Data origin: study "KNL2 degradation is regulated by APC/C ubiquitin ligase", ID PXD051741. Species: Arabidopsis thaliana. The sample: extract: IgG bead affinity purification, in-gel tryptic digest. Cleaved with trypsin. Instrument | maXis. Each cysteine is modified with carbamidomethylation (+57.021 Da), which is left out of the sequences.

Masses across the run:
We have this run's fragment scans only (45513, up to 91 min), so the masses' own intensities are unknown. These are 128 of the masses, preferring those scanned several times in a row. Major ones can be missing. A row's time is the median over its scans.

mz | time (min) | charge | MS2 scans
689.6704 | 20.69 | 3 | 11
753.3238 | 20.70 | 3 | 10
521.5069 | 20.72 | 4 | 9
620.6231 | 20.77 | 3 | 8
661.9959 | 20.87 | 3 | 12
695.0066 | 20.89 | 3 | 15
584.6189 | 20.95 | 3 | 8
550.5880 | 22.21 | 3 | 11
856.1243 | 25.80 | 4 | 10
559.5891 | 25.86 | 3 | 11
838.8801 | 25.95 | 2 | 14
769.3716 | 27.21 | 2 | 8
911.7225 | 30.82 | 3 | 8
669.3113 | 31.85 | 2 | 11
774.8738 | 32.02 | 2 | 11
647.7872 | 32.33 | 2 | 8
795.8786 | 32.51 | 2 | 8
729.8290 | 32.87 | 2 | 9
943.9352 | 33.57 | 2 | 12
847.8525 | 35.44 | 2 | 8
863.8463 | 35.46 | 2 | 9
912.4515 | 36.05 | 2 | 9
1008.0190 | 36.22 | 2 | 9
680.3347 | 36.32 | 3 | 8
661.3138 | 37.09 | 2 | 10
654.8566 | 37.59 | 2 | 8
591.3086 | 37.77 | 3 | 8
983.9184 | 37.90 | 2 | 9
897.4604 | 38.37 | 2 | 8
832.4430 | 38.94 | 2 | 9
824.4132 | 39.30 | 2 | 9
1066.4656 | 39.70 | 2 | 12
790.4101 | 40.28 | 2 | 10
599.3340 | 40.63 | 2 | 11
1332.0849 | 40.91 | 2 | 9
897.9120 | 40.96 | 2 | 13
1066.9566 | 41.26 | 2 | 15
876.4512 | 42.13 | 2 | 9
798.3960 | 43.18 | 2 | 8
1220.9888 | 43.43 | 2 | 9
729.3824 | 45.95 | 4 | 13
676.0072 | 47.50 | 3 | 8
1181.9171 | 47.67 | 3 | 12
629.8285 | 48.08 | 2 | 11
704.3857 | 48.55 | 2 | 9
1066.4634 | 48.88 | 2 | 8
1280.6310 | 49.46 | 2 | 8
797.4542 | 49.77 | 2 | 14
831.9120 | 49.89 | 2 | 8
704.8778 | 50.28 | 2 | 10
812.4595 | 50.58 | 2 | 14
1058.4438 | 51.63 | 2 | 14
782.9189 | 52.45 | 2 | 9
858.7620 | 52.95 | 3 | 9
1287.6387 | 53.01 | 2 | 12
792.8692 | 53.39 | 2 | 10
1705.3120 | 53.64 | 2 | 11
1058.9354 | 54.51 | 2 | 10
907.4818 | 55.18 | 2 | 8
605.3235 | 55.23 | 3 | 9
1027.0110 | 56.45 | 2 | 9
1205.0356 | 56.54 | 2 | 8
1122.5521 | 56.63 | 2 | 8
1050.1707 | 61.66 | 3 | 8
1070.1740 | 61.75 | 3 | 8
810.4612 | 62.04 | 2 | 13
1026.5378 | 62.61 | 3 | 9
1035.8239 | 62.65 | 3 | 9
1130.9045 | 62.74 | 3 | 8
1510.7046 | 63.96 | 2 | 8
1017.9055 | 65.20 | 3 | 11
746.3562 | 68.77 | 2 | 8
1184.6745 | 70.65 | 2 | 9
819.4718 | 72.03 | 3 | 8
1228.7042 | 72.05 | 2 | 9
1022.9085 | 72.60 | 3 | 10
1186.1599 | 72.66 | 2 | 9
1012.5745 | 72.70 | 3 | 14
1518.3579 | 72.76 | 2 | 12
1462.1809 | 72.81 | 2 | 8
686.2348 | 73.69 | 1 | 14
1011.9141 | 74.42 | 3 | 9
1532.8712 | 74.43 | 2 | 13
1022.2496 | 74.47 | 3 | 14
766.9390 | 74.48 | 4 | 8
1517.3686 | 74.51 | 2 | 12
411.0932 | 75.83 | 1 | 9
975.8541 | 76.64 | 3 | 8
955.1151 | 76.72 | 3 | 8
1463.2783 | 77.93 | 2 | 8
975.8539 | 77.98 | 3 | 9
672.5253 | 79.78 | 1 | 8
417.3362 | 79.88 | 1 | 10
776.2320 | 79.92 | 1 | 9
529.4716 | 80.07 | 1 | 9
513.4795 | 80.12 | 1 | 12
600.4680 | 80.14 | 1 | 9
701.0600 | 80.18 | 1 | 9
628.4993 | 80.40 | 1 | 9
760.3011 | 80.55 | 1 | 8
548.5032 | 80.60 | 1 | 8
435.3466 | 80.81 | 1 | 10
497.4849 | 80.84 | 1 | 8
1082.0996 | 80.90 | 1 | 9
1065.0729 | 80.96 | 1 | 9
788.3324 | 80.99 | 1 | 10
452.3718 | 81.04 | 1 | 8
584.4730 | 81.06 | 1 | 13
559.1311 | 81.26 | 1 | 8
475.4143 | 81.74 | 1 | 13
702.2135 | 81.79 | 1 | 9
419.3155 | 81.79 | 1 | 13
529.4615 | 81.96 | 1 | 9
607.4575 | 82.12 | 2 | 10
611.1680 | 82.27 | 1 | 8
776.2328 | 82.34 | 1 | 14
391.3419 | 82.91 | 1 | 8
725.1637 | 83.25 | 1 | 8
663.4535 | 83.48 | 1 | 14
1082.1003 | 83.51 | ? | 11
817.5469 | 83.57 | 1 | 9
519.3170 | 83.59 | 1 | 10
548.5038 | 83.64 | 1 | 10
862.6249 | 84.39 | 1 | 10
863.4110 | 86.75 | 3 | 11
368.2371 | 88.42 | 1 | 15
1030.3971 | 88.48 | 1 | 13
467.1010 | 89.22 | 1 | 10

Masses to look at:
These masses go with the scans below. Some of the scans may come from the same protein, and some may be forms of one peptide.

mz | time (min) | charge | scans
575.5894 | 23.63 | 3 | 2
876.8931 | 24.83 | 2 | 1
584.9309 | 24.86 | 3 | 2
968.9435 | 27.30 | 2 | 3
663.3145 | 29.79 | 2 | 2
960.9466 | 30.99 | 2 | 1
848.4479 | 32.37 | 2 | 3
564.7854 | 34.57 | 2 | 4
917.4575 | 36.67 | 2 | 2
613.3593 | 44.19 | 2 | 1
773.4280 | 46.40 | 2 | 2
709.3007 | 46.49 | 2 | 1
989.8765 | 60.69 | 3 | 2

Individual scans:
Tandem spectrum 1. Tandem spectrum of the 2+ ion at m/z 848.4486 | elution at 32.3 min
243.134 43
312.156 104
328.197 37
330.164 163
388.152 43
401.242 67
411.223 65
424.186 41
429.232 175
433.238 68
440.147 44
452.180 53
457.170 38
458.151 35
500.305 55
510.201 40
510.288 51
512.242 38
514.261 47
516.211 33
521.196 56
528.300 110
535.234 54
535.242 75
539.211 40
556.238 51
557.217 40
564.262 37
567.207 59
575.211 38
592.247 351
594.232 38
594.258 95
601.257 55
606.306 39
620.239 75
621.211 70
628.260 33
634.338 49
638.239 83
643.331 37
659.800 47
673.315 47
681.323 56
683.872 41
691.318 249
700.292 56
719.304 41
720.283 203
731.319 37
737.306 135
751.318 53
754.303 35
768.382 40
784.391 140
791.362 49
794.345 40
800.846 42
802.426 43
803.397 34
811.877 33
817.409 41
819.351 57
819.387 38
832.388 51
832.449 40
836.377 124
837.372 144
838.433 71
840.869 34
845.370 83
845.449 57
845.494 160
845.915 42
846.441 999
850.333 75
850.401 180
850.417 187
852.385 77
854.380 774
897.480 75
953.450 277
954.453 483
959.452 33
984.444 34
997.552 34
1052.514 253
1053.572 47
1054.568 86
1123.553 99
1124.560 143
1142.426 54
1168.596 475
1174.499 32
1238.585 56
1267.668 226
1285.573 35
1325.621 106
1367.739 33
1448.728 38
Fragment annotation: b3-H2O 312.156 | b3 330.164 | a4 401.242 | b4-H2O 411.223 | b4 429.232 | a5 500.305 | b5-H2O 510.288 | y4 514.261 | b5 528.300 | y12 2+ 634.338 | b6 643.331 | y13 2+ 683.872 | y7 784.391 | y8 897.480 | y10 1053.572 | y11 1168.596 | y12 1267.668 | b14 1448.728
Assignment: ETVVVN[Deamidated]GVIGNVHETK (confident)
Source protein: AT3G52170-like helix-turn-helix domain-containing protein (At3g52170, A0A384KN25)

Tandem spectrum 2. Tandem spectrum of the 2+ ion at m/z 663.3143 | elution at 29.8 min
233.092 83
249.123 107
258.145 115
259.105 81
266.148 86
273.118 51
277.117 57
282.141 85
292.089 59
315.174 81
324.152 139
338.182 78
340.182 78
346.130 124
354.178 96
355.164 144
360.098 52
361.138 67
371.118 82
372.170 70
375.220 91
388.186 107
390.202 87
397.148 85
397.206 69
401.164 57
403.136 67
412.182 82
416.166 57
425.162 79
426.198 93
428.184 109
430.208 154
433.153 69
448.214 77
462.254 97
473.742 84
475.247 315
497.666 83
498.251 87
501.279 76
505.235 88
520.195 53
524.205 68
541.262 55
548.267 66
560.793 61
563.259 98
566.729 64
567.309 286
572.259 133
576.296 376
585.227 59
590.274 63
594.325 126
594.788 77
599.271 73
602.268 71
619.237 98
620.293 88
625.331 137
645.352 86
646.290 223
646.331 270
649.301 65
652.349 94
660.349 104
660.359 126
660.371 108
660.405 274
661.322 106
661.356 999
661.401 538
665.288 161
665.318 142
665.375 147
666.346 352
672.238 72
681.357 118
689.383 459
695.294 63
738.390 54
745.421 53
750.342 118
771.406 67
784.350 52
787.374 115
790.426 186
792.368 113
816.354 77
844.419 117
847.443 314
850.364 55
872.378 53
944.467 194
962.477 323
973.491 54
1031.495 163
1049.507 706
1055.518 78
Fragment annotation: a2 249.123 | y2-NH3 258.145 | b2-H2O 259.105 | b2 277.117 | y4 475.247 | y5 576.296 | y11-NH3 2+ 590.274 | b6-H2O 619.237 | y6 689.383 | y7 790.426 | y8 847.443 | y9-H2O 944.467 | y9 962.477 | y10-H2O 1031.495 | y10 1049.507
Assignment: EFSN[Deamidated]GTLTAEQK (confident)
Source protein: AT3G52170-like helix-turn-helix domain-containing protein (At3g52170, A0A384KN25)

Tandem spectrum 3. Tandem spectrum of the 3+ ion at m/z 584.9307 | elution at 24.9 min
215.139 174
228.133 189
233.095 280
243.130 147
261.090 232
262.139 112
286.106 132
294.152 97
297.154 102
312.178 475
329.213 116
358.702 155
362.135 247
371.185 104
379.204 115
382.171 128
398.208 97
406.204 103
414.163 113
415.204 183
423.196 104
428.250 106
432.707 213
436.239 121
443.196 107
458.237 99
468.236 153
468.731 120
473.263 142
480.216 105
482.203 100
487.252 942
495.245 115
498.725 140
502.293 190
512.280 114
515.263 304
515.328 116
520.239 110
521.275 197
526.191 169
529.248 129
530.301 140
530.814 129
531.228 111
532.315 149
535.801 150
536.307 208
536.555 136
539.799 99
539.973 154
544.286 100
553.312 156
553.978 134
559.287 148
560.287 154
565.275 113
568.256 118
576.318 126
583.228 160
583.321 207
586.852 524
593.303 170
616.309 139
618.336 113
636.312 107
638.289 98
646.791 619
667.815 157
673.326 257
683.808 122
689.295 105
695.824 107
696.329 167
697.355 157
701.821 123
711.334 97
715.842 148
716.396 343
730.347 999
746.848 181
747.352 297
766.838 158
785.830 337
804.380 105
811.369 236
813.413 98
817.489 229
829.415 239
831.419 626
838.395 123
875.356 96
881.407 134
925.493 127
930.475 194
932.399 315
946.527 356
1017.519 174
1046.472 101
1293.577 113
Fragment annotation: a2 233.095 | b2 261.090 | y2 262.139 | y6 2+ 358.702 | b3 362.135 | b4-H2O 443.196 | y4 487.252 | y11 2+ 646.791 | y12 2+ 696.329 | y6 716.396 | y13 2+ 746.848 | y13 2+ isotope 747.352 | y14 2+ 811.369 | y7-H2O 813.413 | y7 831.419 | y8 930.475 | y9 1017.519
Assignment: METVCDSVDTKPQDK (confident)
Source protein: AT3G52170-like helix-turn-helix domain-containing protein (At3g52170, A0A384KN25)

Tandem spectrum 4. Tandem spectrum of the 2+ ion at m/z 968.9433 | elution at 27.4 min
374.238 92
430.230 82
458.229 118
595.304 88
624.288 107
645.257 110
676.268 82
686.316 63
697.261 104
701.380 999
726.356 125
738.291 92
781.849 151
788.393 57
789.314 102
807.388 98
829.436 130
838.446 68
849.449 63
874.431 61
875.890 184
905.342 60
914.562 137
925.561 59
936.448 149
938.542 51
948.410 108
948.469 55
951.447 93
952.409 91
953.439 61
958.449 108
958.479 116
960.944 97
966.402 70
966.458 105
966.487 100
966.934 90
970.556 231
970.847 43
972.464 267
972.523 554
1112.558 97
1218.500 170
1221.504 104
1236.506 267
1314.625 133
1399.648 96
Fragment annotation: y3 374.238 | b5-H2O 458.229 | y6 701.380 | b7 738.291 | y14 2+ 781.849 | y7 829.436 | y16 2+ 875.890 | y10 1112.558 | b12-H2O 1218.500 | b12 1236.506 | y12 1314.625
Assignment: SVTSTM[Oxidation]DSPDAQPTELNK (probable)
Source protein: AT3G52170-like helix-turn-helix domain-containing protein (At3g52170, A0A384KN25)

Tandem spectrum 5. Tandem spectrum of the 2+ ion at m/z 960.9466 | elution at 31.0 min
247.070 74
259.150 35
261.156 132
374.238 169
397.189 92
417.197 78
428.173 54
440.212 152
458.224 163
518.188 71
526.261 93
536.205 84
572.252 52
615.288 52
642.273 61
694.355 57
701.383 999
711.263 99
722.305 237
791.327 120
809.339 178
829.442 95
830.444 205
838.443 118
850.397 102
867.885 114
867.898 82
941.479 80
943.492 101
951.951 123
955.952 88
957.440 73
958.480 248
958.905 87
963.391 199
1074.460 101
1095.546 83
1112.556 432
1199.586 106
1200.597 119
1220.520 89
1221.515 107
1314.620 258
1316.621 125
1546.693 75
Compared with scan 4, the neutral mass is about 15.99 Da lighter. Shared peaks include that scan's y3, y6, y7, y10 and y12. Shifted by that mass, divided by the ion's charge: that scan's b7 to 722.305, b12 to 1220.520, y16 2+ to 867.898.
Fragment annotation: y2 261.156 | y3 374.238 | b5-H2O 458.224 | y6 701.383 | b7 722.305 | b8-H2O 791.327 | b8 809.339 | y7 829.442 | y16 2+ 867.898 | precursor-H2O 2+ 951.951 | y10-NH3 1095.546 | y10 1112.556 | y11 1199.586 | y11 isotope 1200.597 | b12 1220.520 | b12 isotope 1221.515 | y12 1314.620 | y14 1546.693
Assignment: SVTSTMDSPDAQPTELNK (confident)
Source protein: AT3G52170-like helix-turn-helix domain-containing protein (At3g52170, A0A384KN25)

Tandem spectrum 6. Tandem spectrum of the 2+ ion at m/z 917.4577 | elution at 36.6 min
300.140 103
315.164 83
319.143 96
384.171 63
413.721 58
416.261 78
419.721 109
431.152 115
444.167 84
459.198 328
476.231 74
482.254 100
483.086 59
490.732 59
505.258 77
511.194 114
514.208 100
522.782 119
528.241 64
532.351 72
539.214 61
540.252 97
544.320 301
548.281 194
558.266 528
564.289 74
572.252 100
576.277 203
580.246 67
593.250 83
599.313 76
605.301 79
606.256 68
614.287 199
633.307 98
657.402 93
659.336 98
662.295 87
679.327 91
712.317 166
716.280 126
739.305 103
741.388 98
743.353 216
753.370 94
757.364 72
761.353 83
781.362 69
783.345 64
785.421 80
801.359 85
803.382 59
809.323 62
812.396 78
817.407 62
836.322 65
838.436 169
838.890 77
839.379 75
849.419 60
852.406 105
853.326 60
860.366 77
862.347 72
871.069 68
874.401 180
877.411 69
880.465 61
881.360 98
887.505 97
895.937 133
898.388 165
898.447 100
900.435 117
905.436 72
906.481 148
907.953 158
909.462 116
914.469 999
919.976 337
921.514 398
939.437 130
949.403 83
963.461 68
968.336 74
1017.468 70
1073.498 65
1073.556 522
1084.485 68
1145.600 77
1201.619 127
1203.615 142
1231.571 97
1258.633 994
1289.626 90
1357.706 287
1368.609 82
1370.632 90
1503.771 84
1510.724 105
Fragment annotation: y3 416.261 | b6-H2O 459.198 | y4 544.320 | a7 548.281 | b7-H2O 558.266 | y10-NH3 2+ 564.289 | b7 576.277 | a8 605.301 | b8 633.307 | y5 657.402 | b10-H2O 743.353 | b10 761.353 | y7 887.505 | y9 1073.556 | y11 1201.619 | y12 1258.633 | y13 1357.706
Assignment: GTGGGFVGGAGETELQLQR (confident)
Source protein: GTP-binding protein At3g49725, chloroplastic (At3g49725, Q0WTB4)

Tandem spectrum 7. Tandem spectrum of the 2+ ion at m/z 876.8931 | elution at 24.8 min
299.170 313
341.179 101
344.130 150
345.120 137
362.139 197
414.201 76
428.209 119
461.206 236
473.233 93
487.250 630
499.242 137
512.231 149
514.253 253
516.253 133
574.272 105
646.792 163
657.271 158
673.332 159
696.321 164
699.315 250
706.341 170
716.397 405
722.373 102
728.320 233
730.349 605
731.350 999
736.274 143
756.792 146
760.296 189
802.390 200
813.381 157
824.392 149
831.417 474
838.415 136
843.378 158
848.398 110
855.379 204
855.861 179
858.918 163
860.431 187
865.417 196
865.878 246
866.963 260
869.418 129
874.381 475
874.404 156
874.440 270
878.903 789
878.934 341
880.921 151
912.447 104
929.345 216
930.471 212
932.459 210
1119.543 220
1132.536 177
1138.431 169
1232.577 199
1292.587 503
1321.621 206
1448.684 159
The same neutral mass as scan 3, at another charge and at about the same time. Recurring here: scan 3's b3, y4, y6, y7, y8, y11 2+ and y12 2+.
Fragment annotation: b3-H2O 344.130 | b3 362.139 | b4 461.206 | y4 487.250 | y11 2+ 646.792 | y12 2+ 696.321 | y6 716.397 | b6 736.274 | y7 831.417 | y8 930.471 | y10 1132.536 | b10 1138.431 | y11 1292.587
Assignment: METVCDSVDTKPQDK (confident)
Source protein: AT3G52170-like helix-turn-helix domain-containing protein (At3g52170, A0A384KN25)

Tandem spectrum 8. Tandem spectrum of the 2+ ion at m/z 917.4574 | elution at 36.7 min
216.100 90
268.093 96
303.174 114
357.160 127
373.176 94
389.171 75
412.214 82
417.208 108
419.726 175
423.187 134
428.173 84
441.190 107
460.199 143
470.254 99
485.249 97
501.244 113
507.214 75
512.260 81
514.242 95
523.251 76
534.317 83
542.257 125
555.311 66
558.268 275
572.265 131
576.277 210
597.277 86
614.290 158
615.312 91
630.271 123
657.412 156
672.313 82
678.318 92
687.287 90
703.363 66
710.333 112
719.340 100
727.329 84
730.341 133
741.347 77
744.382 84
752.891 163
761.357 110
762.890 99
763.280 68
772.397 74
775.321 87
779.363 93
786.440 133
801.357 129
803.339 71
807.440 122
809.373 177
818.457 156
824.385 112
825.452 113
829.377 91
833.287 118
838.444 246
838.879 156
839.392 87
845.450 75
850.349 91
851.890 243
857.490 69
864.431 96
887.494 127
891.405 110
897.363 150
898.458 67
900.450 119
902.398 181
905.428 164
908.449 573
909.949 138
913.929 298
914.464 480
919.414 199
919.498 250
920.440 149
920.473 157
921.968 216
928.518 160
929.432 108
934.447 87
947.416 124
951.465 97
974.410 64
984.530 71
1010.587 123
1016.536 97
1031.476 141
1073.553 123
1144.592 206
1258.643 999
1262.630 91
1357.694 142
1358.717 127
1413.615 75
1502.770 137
Same precursor as scan 6 and at about the same time. The peaks in common include that scan's b7, b10, y5, y7, y9, y12 and y13.
Fragment annotation: b3 216.100 | y2 303.174 | b7-H2O 558.268 | b7 576.277 | y5 657.412 | b9-H2O 672.313 | y14-NH3 2+ 744.382 | y14 2+ 752.891 | b10 761.357 | y15-H2O 2+ 772.397 | y6 786.440 | y7 887.494 | precursor-H2O 2+ 908.449 | b12 947.416 | y8 1016.536 | y9 1073.553 | y10 1144.592 | y12 1258.643 | y13 1357.694
Assignment: GTGGGFVGGAGETELQLQR (confident)
Source protein: GTP-binding protein At3g49725, chloroplastic (At3g49725, Q0WTB4)

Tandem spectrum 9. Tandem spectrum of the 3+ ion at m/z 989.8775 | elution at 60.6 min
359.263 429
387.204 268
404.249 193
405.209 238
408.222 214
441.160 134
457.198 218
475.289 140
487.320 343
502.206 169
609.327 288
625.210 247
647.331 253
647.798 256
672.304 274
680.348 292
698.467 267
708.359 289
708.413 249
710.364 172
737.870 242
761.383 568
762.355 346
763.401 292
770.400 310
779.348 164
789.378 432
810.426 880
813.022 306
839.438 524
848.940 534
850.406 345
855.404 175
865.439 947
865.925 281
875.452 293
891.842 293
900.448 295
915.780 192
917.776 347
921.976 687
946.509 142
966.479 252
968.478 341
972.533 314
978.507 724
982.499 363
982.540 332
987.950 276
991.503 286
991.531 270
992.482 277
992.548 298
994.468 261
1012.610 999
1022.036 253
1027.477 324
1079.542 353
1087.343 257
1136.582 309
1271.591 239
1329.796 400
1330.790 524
Fragment annotation: y3 359.263 | y4 487.320 | b15-H2O 2+ 761.383 | b15 2+ 770.400 | b17-H2O 2+ 839.438 | b18 2+ 921.976 | b19 2+ 978.507 | b10-H2O 992.482 | y9 1012.610 | b20 2+ 1022.036 | b21 2+ 1079.542 | y12 1329.796 | y12 isotope 1330.790
Assignment: SAHLPSGNFVLLSDTVGFISDLPIQLVK (probable)
Source protein: GTP-binding protein At3g49725, chloroplastic (At3g49725, Q0WTB4)

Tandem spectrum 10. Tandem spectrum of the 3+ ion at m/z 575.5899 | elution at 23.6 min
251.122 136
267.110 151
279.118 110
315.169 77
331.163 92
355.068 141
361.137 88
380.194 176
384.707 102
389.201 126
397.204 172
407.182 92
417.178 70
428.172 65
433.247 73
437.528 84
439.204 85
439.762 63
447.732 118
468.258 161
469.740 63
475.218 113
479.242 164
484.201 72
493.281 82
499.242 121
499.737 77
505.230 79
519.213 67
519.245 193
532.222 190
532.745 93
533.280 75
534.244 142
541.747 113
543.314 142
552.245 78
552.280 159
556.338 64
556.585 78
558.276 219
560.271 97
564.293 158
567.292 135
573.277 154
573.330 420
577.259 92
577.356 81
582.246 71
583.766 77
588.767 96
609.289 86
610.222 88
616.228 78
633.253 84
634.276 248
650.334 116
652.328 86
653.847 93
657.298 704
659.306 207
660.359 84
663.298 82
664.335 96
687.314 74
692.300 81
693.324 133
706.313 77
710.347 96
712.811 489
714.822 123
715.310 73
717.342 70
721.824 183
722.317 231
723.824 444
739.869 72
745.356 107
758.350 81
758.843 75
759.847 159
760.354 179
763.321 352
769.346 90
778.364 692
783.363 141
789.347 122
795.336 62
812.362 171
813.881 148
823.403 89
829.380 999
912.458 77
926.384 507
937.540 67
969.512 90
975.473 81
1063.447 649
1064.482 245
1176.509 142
Fragment annotation: a2 251.122 | b2 279.118 | y8 2+ 479.242 | y4 519.213 | y10 2+ 558.276 | b5 610.222 | y5-NH3 616.228 | y5 633.253 | y12 2+ 659.306 | y13-H2O 2+ 714.822 | y6-NH3 715.310 | y13 2+ 723.824 | y14 2+ 789.347 | y7-NH3 812.362 | y7 829.380
Assignment: FMESDGTKPVNNDDR (confident)
Source protein: AT3G52170-like helix-turn-helix domain-containing protein (At3g52170, A0A384KN25)

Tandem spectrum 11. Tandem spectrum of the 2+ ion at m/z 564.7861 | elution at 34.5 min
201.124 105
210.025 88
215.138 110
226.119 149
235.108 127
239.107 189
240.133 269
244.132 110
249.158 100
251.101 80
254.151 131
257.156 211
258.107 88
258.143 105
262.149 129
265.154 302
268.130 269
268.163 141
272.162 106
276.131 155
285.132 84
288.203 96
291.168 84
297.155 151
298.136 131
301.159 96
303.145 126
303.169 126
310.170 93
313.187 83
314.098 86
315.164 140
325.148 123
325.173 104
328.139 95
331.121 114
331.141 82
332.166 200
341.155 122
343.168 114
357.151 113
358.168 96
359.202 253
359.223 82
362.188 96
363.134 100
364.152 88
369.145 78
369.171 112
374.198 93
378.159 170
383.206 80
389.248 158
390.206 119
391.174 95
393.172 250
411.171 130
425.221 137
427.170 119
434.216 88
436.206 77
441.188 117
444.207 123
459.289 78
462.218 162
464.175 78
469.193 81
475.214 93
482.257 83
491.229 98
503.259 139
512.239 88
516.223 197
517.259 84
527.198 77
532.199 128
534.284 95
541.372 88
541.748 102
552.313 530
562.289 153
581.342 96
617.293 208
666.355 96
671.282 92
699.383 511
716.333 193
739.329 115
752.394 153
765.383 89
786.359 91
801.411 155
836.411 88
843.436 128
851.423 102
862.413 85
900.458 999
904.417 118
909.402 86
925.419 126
Fragment annotation: a2 201.124 | a3 258.143 | b3-H2O 268.130 | y2 288.203 | b4-H2O 325.148 | y3 389.248 | y4 552.313 | y5 699.383 | y7 843.436 | y8 900.458
Assignment: EVGGSFYTIR (confident)
Source protein: AT3G52170-like helix-turn-helix domain-containing protein (At3g52170, A0A384KN25)

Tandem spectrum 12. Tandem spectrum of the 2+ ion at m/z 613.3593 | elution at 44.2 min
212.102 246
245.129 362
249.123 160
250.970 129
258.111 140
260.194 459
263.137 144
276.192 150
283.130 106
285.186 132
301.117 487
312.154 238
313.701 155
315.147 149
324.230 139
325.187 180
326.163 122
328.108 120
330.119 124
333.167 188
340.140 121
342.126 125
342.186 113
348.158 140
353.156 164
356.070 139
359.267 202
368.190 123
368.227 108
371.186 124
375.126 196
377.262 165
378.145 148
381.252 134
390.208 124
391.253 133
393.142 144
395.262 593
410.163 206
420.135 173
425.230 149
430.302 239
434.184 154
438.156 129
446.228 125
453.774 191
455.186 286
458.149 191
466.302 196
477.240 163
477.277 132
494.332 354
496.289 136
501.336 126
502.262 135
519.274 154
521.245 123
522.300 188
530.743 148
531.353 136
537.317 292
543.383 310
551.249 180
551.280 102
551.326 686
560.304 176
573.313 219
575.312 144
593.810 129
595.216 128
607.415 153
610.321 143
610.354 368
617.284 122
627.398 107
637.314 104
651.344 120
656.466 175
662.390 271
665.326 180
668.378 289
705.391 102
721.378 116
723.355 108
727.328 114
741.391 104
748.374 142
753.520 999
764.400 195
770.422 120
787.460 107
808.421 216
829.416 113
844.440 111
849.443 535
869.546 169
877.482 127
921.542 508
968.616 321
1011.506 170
Fragment annotation: b2 258.111 | y2 260.194 | internal PLL 324.230 | internal NPL 325.187 | b3-NH3 342.126 | y3 359.267 | y7 2+ 377.262 | internal PLLA 395.262 | y4 430.302 | b4-H2O 455.186 | internal PLLAV 494.332 | y5 543.383 | internal PLLAVL 607.415 | y6 656.466 | b6-H2O 665.326 | y7 753.520 | b8-H2O 849.443 | y9 968.616
Assignment: QETNPLLAVLK (confident)
Source protein: AT3G52170-like helix-turn-helix domain-containing protein (At3g52170, A0A384KN25)

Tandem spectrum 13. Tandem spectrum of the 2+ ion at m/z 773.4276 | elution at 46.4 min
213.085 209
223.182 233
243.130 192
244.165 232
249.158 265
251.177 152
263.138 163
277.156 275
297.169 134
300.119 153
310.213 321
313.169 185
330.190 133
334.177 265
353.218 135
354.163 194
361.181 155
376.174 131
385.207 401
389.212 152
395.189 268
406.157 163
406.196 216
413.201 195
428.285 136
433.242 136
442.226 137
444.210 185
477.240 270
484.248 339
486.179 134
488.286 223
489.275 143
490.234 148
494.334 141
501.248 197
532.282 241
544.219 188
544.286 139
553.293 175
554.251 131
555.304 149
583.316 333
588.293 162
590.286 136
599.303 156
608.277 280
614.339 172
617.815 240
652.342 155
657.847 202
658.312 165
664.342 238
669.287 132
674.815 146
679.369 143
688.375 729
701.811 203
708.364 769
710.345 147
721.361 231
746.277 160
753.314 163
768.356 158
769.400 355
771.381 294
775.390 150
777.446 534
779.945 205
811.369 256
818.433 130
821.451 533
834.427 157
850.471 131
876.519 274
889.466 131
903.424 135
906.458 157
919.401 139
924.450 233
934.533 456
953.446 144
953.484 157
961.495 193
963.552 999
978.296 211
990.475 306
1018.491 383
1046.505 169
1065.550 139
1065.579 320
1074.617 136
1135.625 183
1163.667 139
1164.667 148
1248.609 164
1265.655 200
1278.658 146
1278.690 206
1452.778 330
Fragment annotation: y2 244.165 | y4 428.285 | b6 583.316 | y13-H2O 2+ 679.369 | y13 2+ 688.375 | b8 769.400 | y7 777.446 | y8 876.519 | y9 963.552 | y11 1163.667 | y11 isotope 1164.667 | y12 1278.690
Assignment: GLPDSISVYSVALPK (confident)
Source protein: Dolichyl-diphosphooligosaccharide--protein glycosyltransferase subunit 1A (OST1A, Q9SFX3)

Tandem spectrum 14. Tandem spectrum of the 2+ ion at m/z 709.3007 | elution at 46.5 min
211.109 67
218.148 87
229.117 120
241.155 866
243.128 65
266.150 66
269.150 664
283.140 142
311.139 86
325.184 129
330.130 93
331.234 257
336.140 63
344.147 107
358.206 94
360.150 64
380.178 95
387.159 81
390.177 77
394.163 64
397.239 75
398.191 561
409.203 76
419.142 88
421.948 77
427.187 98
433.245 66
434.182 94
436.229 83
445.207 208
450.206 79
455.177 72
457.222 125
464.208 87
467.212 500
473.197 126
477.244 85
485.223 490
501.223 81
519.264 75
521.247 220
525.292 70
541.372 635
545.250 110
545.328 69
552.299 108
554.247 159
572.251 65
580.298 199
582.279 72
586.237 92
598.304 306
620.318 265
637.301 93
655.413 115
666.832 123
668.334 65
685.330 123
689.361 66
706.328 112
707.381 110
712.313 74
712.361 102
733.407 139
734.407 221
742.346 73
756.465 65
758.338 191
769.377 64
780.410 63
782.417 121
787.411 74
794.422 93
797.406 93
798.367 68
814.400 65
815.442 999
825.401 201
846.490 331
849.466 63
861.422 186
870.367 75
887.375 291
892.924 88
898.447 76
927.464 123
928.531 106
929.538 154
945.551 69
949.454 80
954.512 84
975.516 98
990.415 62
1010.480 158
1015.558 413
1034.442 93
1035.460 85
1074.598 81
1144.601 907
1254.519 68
Fragment annotation: y3 409.203 | y6 758.338 | y7-NH3 870.367 | y7 887.375 | y8 1034.442 | y10 1254.519
Assignment: YGYFESDFFDK (probable)
Source protein: GTP-binding protein At3g49725, chloroplastic (At3g49725, Q0WTB4)
Probably co-isolated: EVDEVLLVGGMTR (2+), giving b2 229.117 | b3 344.147 | y5 521.247 | b5 572.251 | y6 620.318 | y9 945.551 | b9 954.512 | y10 1074.598

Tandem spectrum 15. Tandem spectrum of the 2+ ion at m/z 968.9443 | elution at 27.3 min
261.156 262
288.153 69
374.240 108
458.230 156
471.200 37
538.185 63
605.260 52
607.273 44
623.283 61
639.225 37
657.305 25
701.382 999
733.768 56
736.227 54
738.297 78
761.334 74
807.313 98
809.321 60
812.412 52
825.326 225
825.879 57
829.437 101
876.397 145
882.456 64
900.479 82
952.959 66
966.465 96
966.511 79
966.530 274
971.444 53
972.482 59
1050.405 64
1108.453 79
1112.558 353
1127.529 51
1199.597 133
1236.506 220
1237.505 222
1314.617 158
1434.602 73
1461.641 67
Same precursor as scan 4 and at about the same time. Recurring here: scan 4's b7, b12, y3, y6, y7, y10 and y12.
Fragment annotation: y2 261.156 | b3 288.153 | y3 374.240 | b5-H2O 458.230 | b6-H2O 605.260 | y6 701.382 | b7 738.297 | b8-CH4SO 761.334 | b8-H2O 807.313 | y7-NH3 812.412 | b8 825.326 | y7 829.437 | y8 900.479 | b11 1108.453 | y10 1112.558 | y11 1199.597 | b12 1236.506 | b12 isotope 1237.505 | y12 1314.617 | b14 1434.602 | y13 1461.641
Assignment: SVTSTM[Oxidation]DSPDAQPTELNK (confident)
Source protein: AT3G52170-like helix-turn-helix domain-containing protein (At3g52170, A0A384KN25)

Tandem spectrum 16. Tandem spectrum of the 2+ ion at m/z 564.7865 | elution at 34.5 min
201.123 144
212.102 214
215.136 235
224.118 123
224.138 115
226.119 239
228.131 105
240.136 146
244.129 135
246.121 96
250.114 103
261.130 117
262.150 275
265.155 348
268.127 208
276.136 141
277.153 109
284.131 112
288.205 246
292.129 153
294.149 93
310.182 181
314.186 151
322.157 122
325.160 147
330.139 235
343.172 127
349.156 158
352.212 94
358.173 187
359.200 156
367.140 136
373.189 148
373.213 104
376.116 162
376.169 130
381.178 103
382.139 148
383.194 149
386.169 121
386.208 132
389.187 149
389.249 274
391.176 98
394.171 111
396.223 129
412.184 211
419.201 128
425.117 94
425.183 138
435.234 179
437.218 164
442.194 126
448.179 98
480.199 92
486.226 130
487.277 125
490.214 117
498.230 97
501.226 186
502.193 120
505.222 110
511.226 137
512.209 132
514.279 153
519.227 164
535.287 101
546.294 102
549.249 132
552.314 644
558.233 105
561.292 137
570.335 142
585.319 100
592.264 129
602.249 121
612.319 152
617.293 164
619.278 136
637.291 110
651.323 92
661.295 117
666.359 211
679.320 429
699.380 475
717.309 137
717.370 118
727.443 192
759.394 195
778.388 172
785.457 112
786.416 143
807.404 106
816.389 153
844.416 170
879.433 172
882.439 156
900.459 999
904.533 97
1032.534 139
The same precursor as scan 11 and at about the same time. Shared peaks include that scan's y2, y3, y4, y5 and y8.
Fragment annotation: a2 201.123 | b3-H2O 268.127 | y2 288.205 | internal GSF 292.129 | y3 389.249 | b5-H2O 412.184 | y4-NH3 535.287 | y4 552.314 | y5 699.380 | y6 786.416 | y8-H2O 882.439 | y8 900.459
Assignment: EVGGSFYTIR (confident)
Source protein: AT3G52170-like helix-turn-helix domain-containing protein (At3g52170, A0A384KN25)

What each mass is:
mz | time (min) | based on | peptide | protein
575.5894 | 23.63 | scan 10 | FMESDGTKPVNNDDR | AT3G52170-like helix-turn-helix domain-containing protein (A0A384KN25)
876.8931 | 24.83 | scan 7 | METVCDSVDTKPQDK | AT3G52170-like helix-turn-helix domain-containing protein (A0A384KN25)
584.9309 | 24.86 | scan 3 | METVCDSVDTKPQDK | AT3G52170-like helix-turn-helix domain-containing protein (A0A384KN25)
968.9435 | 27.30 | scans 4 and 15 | SVTSTM[Oxidation]DSPDAQPTELNK | AT3G52170-like helix-turn-helix domain-containing protein (A0A384KN25)
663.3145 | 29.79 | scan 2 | EFSN[Deamidated]GTLTAEQK | AT3G52170-like helix-turn-helix domain-containing protein (A0A384KN25)
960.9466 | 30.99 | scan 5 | SVTSTMDSPDAQPTELNK | AT3G52170-like helix-turn-helix domain-containing protein (A0A384KN25)
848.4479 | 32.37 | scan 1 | ETVVVN[Deamidated]GVIGNVHETK | AT3G52170-like helix-turn-helix domain-containing protein (A0A384KN25)
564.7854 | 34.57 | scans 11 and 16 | EVGGSFYTIR | AT3G52170-like helix-turn-helix domain-containing protein (A0A384KN25)
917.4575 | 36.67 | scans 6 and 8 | GTGGGFVGGAGETELQLQR | At3g49725
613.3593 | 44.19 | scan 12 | QETNPLLAVLK | AT3G52170-like helix-turn-helix domain-containing protein (A0A384KN25)
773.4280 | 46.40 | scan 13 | GLPDSISVYSVALPK | OST1A
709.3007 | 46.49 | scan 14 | YGYFESDFFDK | At3g49725
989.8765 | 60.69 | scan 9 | SAHLPSGNFVLLSDTVGFISDLPIQLVK | At3g49725

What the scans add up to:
- Scans 1, 2, 3, 4, 5, 7, 10, 11, 12, 15 and 16: 7 peptides of AT3G52170-like helix-turn-helix domain-containing protein (At3g52170, A0A384KN25). These scans cover residues 63-72, 201-215, 231-245, 278-295, 374-401 and 477-487 of its 499 residues.
- Scans 6, 8, 9 and 14: 3 peptides of GTP-binding protein At3g49725, chloroplastic (At3g49725, Q0WTB4). These scans cover residues 141-151, 288-306 and 386-413 of its 620 residues.